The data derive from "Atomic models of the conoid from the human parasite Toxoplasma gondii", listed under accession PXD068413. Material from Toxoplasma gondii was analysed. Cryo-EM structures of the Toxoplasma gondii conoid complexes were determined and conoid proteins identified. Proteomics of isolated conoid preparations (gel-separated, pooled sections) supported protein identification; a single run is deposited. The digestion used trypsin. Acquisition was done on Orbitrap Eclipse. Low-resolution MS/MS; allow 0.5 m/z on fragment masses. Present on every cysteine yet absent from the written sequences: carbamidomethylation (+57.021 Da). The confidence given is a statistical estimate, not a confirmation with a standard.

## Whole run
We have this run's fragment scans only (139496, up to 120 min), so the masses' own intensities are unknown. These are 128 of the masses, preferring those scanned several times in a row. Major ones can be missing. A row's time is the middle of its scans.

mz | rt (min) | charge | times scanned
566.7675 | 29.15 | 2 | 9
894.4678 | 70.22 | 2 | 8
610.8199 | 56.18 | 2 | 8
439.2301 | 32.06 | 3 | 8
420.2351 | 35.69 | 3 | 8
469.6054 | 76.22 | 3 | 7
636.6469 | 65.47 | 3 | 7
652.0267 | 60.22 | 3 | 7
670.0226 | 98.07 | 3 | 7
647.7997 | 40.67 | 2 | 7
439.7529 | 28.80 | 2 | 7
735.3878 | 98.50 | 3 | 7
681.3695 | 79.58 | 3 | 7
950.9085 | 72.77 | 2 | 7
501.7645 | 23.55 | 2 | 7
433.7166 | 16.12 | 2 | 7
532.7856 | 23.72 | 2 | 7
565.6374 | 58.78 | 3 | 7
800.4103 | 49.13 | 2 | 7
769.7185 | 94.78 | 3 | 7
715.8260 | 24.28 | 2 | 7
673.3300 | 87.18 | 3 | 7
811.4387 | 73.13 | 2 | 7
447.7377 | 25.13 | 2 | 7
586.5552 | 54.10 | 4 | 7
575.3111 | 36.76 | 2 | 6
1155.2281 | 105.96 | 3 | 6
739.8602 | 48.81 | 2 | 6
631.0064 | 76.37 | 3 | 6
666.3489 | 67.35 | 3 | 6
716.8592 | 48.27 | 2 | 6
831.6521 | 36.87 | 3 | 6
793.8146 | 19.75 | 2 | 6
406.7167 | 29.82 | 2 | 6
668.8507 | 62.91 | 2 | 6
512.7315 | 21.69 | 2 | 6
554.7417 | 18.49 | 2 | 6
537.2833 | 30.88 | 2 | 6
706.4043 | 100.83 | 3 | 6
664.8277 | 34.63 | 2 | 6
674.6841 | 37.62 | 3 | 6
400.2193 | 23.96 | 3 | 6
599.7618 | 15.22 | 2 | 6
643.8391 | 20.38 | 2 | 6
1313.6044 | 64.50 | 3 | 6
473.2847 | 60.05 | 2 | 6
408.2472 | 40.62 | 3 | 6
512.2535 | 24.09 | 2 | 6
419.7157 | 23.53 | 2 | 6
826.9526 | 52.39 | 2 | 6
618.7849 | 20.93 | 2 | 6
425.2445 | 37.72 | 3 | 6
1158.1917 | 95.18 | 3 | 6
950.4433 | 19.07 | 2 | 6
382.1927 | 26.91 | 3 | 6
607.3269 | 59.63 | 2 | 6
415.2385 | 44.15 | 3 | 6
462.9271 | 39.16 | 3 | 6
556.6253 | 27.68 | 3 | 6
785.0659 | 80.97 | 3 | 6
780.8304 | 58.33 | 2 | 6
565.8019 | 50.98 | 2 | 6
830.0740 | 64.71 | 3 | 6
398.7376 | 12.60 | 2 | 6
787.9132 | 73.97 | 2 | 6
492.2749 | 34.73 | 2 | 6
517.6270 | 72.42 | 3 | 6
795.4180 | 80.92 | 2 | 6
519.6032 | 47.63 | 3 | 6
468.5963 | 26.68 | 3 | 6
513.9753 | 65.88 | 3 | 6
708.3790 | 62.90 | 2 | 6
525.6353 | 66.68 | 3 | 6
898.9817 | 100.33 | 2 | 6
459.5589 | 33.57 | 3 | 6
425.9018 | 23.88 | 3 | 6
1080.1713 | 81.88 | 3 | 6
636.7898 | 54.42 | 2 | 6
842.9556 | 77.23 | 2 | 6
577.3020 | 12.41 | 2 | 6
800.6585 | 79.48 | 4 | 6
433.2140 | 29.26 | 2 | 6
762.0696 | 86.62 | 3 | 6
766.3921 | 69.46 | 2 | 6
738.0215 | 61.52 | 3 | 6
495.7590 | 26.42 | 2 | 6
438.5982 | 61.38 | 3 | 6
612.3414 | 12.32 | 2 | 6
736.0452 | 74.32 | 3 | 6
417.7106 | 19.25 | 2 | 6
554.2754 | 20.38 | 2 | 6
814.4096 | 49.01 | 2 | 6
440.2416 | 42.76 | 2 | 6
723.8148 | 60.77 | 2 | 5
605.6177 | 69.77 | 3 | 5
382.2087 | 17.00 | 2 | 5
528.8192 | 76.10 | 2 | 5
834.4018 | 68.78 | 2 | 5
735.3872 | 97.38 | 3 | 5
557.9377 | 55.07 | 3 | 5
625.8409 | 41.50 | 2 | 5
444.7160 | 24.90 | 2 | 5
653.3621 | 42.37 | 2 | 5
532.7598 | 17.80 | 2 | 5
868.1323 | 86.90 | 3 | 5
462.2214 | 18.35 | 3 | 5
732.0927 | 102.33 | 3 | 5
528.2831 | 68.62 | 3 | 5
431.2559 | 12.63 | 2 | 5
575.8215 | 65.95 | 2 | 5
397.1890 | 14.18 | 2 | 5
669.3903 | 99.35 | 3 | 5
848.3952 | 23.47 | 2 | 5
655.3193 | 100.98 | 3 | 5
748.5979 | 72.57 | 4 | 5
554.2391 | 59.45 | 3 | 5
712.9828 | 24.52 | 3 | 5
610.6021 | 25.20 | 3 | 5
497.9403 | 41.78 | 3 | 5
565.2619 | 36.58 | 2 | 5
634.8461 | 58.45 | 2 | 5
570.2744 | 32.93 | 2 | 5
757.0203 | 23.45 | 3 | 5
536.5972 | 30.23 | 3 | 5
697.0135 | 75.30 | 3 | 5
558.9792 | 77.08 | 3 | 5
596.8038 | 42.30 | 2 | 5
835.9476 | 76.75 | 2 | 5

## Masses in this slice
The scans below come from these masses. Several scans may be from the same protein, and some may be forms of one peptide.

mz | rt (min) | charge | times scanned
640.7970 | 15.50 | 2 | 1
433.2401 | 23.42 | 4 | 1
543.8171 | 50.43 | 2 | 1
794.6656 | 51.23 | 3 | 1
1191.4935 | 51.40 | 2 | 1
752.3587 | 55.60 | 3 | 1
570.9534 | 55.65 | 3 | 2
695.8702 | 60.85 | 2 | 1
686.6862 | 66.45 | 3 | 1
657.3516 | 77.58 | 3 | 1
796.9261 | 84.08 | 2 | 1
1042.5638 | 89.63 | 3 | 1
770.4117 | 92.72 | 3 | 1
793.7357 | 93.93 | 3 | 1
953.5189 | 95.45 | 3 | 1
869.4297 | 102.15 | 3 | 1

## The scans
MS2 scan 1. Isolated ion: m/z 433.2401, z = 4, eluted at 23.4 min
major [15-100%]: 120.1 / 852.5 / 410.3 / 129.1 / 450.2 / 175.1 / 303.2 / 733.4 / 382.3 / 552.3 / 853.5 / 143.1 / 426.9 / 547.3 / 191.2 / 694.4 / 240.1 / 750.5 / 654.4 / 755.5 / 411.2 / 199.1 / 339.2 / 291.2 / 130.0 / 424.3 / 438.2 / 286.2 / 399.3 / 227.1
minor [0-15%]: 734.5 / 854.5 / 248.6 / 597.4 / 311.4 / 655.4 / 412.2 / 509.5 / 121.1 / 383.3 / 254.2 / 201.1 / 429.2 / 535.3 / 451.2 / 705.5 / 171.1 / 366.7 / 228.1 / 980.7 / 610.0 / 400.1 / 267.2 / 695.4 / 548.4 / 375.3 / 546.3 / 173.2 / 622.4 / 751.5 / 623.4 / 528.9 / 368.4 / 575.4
Peak annotations: nothing assigned
Leading candidate: no peptide assigned

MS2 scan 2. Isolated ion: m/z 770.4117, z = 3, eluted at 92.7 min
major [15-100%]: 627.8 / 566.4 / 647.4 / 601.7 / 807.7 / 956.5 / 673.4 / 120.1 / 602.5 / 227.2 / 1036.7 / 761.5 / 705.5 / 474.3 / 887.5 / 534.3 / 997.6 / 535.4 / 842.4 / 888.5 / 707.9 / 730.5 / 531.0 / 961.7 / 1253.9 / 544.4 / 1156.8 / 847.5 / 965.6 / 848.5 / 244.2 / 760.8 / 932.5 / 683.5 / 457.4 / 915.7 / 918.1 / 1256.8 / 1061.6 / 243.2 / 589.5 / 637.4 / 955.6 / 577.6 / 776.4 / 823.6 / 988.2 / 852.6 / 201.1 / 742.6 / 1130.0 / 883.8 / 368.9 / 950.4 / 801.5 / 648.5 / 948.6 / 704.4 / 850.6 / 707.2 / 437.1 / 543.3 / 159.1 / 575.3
Peak annotations:
589.5: y4
807.7: y6
965.6: y8
1036.7: y9
543.3: b5
474.3: b9^2
531.0: b10^2
566.4: b11^2
601.7: b12^2
637.4: b13^2
673.4: b14^2
120.1: F immonium
159.1: W immonium
Leading candidate: RAAPM[Oxidation]PPPLLAAAASAFAWQQK
Match confidence: weak
Runners-up: none in contention

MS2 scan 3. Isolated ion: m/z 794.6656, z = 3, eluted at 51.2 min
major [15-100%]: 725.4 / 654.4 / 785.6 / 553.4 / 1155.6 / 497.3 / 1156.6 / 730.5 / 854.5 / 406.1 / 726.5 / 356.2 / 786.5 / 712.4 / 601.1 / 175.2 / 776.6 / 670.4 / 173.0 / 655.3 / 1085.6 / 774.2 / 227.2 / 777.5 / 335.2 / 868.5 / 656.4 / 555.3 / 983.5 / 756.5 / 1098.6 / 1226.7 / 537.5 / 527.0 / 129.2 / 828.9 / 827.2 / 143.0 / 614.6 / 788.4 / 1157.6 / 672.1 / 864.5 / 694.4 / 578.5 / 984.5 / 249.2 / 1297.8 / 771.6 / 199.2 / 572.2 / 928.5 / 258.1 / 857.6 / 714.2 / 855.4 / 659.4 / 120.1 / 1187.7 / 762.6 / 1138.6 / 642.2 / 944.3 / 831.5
Peak annotations:
175.2: y1
335.2: y2
406.1: y3
553.4: y4
654.4: y5
725.4: y6
854.5: y7
983.5: y8
1098.6: y9
1155.6: y10
1226.7: y11
1297.8: y12
714.2: y13^2
827.2: y15^2
143.0: b2
730.5: b9
614.6: b14^2
712.4: b9-18
928.5: a11
578.5: y10^2 or b13^2
1138.6: y10-17 or b13-18
120.1: F immonium
655.3: y5 M+1
726.5: y6 M+1
855.4: y7 M+1
Leading candidate: AAADGGASEPEEAAGDEEATFACR
Match confidence: very strong
Runners-up: none in contention

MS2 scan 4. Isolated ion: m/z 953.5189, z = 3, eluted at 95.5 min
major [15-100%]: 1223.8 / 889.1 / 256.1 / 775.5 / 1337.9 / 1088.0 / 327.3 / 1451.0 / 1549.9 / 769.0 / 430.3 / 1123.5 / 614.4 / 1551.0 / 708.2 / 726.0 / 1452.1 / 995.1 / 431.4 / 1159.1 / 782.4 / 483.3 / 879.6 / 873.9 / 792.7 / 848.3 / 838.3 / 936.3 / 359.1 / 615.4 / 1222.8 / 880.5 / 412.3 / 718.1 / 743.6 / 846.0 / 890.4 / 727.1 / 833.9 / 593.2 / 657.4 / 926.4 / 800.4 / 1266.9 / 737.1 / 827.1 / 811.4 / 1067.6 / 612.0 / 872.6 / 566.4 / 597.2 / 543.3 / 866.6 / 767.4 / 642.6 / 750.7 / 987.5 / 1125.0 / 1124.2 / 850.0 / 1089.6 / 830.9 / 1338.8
Peak annotations:
743.6: y8
1222.8: y13
1337.9: y14
1451.0: y15
726.0: y15^2
1549.9: y16
775.5: y16^2
995.1: y20^2
1088.0: y22^2
1123.5: y23^2
1159.1: y24^2
1266.9: y26^2
256.1: b3
327.3: b4
543.3: b6
614.4: b7
1338.8: y14 M+1
1452.1: y15 M+1
1551.0: y16 M+1
Leading candidate: AALASEAAGQNVLLVIDGVDAHAAAAAQLK
Match confidence: strong
Runners-up: none in contention

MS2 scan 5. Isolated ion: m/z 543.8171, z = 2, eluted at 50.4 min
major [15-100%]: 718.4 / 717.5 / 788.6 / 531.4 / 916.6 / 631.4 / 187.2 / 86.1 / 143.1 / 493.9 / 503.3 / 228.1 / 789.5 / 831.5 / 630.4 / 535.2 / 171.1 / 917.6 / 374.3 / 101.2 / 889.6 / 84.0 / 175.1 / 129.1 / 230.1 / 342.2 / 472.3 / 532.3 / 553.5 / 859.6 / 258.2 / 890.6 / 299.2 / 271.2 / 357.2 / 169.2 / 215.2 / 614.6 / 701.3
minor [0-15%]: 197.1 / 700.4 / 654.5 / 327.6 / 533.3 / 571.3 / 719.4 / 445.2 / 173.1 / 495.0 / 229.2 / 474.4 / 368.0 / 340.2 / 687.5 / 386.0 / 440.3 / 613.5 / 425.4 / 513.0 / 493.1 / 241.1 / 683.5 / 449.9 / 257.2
Peak annotations:
175.1: y1
474.4: y4
531.4: y5
630.4: y6
717.5: y7
788.6: y8
859.6: y9
916.6: y10
171.1: b2
228.1: b3
299.2: b4
700.4: b9
257.2: y2-17
143.1: a2
271.2: a4
342.2: a5
535.2: precursor-18^2
86.1: L/I immonium
532.3: y5 M+1
789.5: y8 M+1
917.6: y10 M+1
Leading candidate: GLGAASVGSLVR
Match confidence: very strong
Runners-up: none in contention

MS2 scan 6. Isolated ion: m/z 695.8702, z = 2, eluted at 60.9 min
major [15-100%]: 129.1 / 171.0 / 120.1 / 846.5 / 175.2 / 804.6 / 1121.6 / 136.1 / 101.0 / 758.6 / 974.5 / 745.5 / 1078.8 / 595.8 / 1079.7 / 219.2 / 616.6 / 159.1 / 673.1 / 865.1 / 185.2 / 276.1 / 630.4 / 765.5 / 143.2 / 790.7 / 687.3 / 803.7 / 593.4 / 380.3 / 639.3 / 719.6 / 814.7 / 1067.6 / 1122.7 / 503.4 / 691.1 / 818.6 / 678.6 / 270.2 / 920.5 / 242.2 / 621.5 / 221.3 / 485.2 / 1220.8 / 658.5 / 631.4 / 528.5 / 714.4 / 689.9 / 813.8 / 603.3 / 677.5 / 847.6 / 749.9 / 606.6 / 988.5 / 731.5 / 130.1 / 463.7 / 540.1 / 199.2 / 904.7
Peak annotations:
175.2: y1
630.4: y5
745.5: y6
846.5: y7
974.5: y8
1121.6: y9
1220.8: y10
171.0: b2
270.2: b3
988.5: b9
528.5: b5-17
143.2: a2
242.2: a3
687.3: precursor-18^2
120.1: F immonium
847.6: y7 M+1
1122.7: y9 M+1
Leading candidate: AVVFQTDVQLDR
Match confidence: very strong
Runners-up: none in contention

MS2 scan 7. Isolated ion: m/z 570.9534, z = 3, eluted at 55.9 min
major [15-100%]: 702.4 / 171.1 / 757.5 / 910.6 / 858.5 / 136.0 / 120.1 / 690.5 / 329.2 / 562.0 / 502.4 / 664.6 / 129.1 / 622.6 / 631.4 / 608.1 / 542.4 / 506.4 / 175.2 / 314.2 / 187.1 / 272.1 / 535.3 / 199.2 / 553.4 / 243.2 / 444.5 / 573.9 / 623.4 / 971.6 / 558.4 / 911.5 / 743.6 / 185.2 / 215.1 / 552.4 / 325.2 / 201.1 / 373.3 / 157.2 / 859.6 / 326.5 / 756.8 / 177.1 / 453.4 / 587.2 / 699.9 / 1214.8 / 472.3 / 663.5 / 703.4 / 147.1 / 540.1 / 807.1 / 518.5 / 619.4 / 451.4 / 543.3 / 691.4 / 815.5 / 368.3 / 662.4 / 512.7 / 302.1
Peak annotations:
175.2: y1
272.1: y2
373.3: y3
502.4: y4
631.4: y5
702.4: y6
858.5: y8
542.4: y14^3
506.4: b4
619.4: b5
690.5: b6
910.6: b8
157.2: y1-18
120.1: F immonium
136.0: Y immonium
691.4: b6 M+1
703.4: y6 M+1
859.6: y8 M+1
911.5: b8 M+1
Leading candidate: SRFDIAYGVAEETPR
Match confidence: very strong
Runners-up: none in contention

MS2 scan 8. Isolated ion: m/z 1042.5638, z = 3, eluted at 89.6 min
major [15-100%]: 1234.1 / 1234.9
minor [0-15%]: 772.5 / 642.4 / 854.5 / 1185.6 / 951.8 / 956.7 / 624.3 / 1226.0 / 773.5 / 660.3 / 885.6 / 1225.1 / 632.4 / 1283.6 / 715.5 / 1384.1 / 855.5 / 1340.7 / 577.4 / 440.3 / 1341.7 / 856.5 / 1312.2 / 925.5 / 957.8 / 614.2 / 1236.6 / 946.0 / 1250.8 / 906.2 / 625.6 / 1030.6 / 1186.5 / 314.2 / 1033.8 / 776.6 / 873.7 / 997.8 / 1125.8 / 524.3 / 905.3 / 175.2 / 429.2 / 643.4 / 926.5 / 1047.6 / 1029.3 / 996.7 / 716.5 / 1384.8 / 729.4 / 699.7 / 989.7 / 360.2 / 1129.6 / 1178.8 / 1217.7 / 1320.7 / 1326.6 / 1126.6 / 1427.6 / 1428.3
Peak annotations:
175.2: y1
715.5: y7
772.5: y8
885.6: y9
956.7: y10
1234.1: y24^2
360.2: b5
660.3: b9
854.5: b11
1236.6: b14
906.2: b20^2
1029.3: b22^2
429.2: b6-18
642.4: b9-18
632.4: a9
729.4: a10
643.4: b9-18 M+1
716.5: y7 M+1
773.5: y8 M+1
855.5: b11 M+1
957.8: y10 M+1
Leading candidate: GSGASSGGVPPPERPPPPSVVFLALGTSPAALR
Match confidence: very strong
Runners-up: none in contention

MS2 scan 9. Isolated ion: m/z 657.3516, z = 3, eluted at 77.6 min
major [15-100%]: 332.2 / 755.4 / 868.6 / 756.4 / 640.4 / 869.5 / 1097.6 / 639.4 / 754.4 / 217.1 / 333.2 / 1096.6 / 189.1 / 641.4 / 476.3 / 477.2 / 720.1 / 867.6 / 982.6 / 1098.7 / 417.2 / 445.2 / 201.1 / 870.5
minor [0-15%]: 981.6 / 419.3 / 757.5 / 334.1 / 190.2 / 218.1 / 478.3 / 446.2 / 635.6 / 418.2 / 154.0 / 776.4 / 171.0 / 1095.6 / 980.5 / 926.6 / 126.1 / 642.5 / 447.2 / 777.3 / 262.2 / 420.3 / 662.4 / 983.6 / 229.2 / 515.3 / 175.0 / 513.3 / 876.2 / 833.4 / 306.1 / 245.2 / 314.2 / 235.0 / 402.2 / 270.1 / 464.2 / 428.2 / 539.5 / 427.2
Peak annotations:
175.0: y1
262.2: y2
189.1: y3^2
464.2: y4
720.1: y14^2
776.4: y15^2
868.6: y17^2
235.0: b2
306.1: b3
419.3: b4
754.4: b15^2
245.2: y2-17
662.4: y13-18^2
217.1: b2-18
981.6: b10-18
Leading candidate: SM[Oxidation]ALLPLVASHLVASSDSR
Match confidence: very strong
Runners-up: none in contention

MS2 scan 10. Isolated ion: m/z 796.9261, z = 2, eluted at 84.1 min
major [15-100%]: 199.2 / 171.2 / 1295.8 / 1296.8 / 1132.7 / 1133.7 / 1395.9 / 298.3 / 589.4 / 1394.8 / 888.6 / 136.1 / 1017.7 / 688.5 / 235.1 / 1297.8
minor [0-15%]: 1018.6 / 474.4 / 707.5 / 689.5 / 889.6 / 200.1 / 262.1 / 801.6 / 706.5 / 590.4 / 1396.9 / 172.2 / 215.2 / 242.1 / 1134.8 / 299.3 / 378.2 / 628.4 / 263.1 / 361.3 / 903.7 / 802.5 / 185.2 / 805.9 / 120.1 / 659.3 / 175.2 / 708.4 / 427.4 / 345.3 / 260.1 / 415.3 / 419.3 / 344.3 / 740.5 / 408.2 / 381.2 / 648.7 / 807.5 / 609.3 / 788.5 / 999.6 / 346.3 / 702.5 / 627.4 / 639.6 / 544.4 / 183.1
Peak annotations:
262.1: y2
361.3: y3
474.4: y4
589.4: y5
688.5: y6
801.6: y7
888.6: y8
1017.7: y9
1132.7: y10
1295.8: y11
1394.8: y12
199.2: b2
298.3: b3
344.3: y3-17
999.6: y9-18
171.2: a2
136.1: Y immonium
590.4: y5 M+1
802.5: y7 M+1
889.6: y8 M+1
1018.6: y9 M+1
1296.8: y11 M+1
Leading candidate: VVVYDESLVDLVDK
Match confidence: very strong
Runners-up: none in contention

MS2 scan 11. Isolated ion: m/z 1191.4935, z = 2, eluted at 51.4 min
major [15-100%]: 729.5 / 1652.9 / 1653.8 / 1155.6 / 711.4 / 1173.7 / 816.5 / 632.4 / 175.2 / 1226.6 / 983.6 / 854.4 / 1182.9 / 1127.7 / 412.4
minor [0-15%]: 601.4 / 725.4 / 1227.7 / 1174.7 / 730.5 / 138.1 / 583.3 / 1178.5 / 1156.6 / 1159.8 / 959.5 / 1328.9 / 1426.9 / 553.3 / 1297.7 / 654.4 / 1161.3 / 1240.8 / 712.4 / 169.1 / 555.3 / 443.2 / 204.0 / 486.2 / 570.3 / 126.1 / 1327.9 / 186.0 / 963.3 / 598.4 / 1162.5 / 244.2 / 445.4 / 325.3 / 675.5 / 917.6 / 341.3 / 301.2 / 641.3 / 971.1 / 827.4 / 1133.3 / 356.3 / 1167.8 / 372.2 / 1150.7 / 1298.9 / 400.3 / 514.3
The same neutral mass as scan 3, at another charge and at about the same time. Shared peaks include that scan's y4, y5, y6, y7, y8, y10, y11 and y12.
Peak annotations:
175.2: y1
553.3: y4
654.4: y5
725.4: y6
854.4: y7
983.6: y8
1155.6: y10
1226.6: y11
1297.7: y12
1426.9: y13
1652.9: y15
443.2: b6
514.3: b7
601.4: b8
827.4: b10
583.3: b8-18
186.0: a3
301.2: a4
486.2: a7
1182.9: precursor-18^2
1298.9: y12 M+1
1653.8: y15 M+1
Leading candidate: AAADGGASEPEEAAGDEEATFACR
Match confidence: very strong
Runners-up: none in contention

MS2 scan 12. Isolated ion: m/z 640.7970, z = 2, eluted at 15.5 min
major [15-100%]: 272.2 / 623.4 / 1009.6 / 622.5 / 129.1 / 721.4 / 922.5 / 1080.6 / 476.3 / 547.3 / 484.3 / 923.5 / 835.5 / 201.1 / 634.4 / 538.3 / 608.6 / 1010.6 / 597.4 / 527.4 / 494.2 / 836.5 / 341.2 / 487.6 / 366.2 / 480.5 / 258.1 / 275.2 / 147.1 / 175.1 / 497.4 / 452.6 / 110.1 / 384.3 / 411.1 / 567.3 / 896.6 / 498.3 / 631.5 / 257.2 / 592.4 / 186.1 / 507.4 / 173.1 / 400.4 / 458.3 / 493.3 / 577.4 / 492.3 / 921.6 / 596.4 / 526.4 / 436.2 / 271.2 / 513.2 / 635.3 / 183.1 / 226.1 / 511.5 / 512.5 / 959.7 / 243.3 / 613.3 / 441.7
Peak annotations:
175.1: y1
400.4: y3
547.3: y4
634.4: y5
721.4: y6
835.5: y7
922.5: y8
1009.6: y9
1080.6: y10
201.1: b2
183.1: b2-18
341.2: b4-18
173.1: a2
272.2: y2 or b3
635.3: y5 M+1
1010.6: y9 M+1
Leading candidate: EAASSNSSFQPR
Match confidence: very strong
Runners-up: none in contention

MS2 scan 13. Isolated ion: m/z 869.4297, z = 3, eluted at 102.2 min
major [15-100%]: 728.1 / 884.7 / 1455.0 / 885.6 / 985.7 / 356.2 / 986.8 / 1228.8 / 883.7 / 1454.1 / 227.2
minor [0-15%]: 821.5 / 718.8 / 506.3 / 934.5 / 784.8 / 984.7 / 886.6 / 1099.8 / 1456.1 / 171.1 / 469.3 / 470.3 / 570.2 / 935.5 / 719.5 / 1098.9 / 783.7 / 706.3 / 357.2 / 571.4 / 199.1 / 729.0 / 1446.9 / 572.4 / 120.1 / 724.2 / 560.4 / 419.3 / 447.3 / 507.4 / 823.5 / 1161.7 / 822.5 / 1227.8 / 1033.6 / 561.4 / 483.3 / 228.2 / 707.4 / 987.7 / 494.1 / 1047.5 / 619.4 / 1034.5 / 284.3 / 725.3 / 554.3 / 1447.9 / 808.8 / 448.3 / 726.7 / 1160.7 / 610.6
Peak annotations:
419.3: y3
506.3: y4
619.4: y5
706.3: y6
821.5: y7
934.5: y8
1033.6: y9
1446.9: y14
724.2: y14^2
494.1: b5
1047.5: b12
1160.7: b13
884.7: b20-18^2
985.7: b22-18^2
120.1: F immonium
707.4: y6 M+1
822.5: y7 M+1
1034.5: y9 M+1
1447.9: y14 M+1
Leading candidate: GDFSSPGGEAAALPTGSAVLDSLSPFR
Match confidence: strong
Runners-up: none in contention

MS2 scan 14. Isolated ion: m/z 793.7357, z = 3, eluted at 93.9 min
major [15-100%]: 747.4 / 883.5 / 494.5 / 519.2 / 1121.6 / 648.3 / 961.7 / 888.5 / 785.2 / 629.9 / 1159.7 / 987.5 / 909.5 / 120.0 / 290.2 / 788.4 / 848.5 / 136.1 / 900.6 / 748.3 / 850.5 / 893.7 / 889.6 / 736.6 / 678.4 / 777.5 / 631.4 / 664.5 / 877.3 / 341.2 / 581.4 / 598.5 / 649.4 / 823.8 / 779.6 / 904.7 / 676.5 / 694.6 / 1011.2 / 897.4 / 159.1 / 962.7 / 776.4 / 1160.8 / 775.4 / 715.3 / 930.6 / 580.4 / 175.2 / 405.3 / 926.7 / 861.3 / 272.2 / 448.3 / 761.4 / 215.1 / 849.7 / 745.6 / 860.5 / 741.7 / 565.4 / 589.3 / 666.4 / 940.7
Peak annotations:
175.2: y1
290.2: y2
405.3: y3
519.2: y5
648.3: y6
747.4: y7
860.5: y8
961.7: y9
1121.6: y10
581.4: b6
678.4: b7
775.4: b8
888.5: b9
987.5: b10
1159.7: b12
580.4: b12^2
629.9: b13^2
649.4: y6 M+1
748.3: y7 M+1
889.6: b9 M+1
962.7: y9 M+1
1160.8: b12 M+1
Leading candidate: LPVSSPPPLVGDVCTLVEGGDDR
Match confidence: very strong
Runners-up: none in contention

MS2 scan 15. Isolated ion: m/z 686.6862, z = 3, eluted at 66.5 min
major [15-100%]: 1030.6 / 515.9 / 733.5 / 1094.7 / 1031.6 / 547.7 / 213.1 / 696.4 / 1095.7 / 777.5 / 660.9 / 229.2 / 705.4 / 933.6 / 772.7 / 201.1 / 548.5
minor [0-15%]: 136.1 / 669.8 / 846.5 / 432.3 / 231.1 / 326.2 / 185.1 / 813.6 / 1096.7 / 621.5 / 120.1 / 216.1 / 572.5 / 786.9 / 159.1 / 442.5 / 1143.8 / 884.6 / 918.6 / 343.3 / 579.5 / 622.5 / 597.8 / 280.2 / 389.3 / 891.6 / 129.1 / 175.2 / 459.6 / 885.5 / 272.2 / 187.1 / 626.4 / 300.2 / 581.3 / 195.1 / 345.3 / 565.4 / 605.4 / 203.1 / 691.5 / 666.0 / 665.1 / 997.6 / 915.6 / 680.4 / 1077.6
Peak annotations:
175.2: y1
343.3: y3
442.5: y4
579.5: y5
813.6: y7
884.6: y8
997.6: y9
1094.7: y10
547.7: y10^2
621.5: y11^2
665.1: y12^2
772.7: y14^2
915.6: y17^2
229.2: b2
300.2: b3
326.2: y3-17
1077.6: y10-17
933.6: b18-18^2
201.1: a2
120.1: F immonium
1095.7: y10 M+1
Leading candidate: VEASQSQSFPLASFHVAPR
Match confidence: very strong
Runners-up: none in contention

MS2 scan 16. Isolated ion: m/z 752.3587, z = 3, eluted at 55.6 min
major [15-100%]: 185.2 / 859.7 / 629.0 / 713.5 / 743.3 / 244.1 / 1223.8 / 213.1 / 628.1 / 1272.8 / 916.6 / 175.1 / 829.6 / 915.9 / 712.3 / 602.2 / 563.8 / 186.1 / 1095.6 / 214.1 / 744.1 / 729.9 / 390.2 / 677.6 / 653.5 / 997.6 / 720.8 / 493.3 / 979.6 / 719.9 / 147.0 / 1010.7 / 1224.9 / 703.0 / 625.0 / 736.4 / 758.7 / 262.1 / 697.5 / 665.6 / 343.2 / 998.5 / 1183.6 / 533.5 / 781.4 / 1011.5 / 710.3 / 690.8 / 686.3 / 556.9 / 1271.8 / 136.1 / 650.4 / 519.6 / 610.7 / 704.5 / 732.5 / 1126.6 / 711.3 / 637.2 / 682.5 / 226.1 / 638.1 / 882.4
Peak annotations:
493.3: y4
1272.8: y13
637.2: y13^2
758.7: y16^2
859.7: y18^2
915.9: y19^2
997.6: y20^2
665.6: y20^3
175.1: b2
262.1: b3
244.1: b3-18
147.0: y1 or a2
136.1: Y immonium
Leading candidate: SSSYLSDATAHAAGSAVSVCVSK
Match confidence: very strong
Runners-up: none in contention

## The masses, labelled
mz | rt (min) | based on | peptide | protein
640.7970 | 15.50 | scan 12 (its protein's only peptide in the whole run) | EAASSNSSFQPR | Peptide deformylase (S8ETE4) (rests on one peptide)
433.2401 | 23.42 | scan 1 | unlabelled | -
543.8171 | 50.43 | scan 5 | GLGAASVGSLVR | Signal recognition particle domain protein (S8ETE6)
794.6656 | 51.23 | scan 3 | AAADGGASEPEEAAGDEEATFACR | Signal recognition particle domain protein (S8ETE6)
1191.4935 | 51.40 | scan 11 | AAADGGASEPEEAAGDEEATFACR | Signal recognition particle domain protein (S8ETE6)
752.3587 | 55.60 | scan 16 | SSSYLSDATAHAAGSAVSVCVSK | Transmembrane 9 superfamily member (S8FBC1)
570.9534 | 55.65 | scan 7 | SRFDIAYGVAEETPR | Transmembrane 9 superfamily member (S8FBC1)
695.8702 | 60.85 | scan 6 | AVVFQTDVQLDR | Signal recognition particle domain protein (S8ETE6)
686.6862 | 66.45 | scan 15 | VEASQSQSFPLASFHVAPR | Single-strand binding protein (S8GUE1)
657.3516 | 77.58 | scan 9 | SM[Oxidation]ALLPLVASHLVASSDSR | Signal recognition particle domain protein (S8ETE6)
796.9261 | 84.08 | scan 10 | VVVYDESLVDLVDK | Single-strand binding protein (S8GUE1)
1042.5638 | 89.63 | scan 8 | GSGASSGGVPPPERPPPPSVVFLALGTSPAALR | Signal recognition particle domain protein (S8ETE6)
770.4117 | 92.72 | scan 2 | RAAPM[Oxidation]PPPLLAAAASAFAWQQK (only a guess) | Signal recognition particle domain protein (S8ETE6), if the peptide is right
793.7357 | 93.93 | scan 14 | LPVSSPPPLVGDVCTLVEGGDDR | Signal recognition particle domain protein (S8ETE6)
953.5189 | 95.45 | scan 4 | AALASEAAGQNVLLVIDGVDAHAAAAAQLK | Signal recognition particle domain protein (S8ETE6)
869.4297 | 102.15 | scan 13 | GDFSSPGGEAAALPTGSAVLDSLSPFR | Signal recognition particle domain protein (S8ETE6)

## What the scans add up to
- Scans 3, 4, 5, 6, 8, 9, 11, 13 and 14: 8 peptides of Signal recognition particle domain protein (TGME49_236140, S8ETE6). These scans cover residues 162-173, 233-255, 311-337, 353-371, 382-414, 455-478, 517-546 and 706-717 of its 1057 residues. Scan 2 may belong here too.
- Scans 7 and 16: 2 peptides of Transmembrane 9 superfamily member (TGME49_283730, S8FBC1). These scans cover residues 60-82 and 126-140 of its 674 residues.
- Scans 10 and 15: 2 peptides of Single-strand binding protein (TGME49_297940, S8GUE1). These scans cover residues 316-334 and 427-440 of its 568 residues.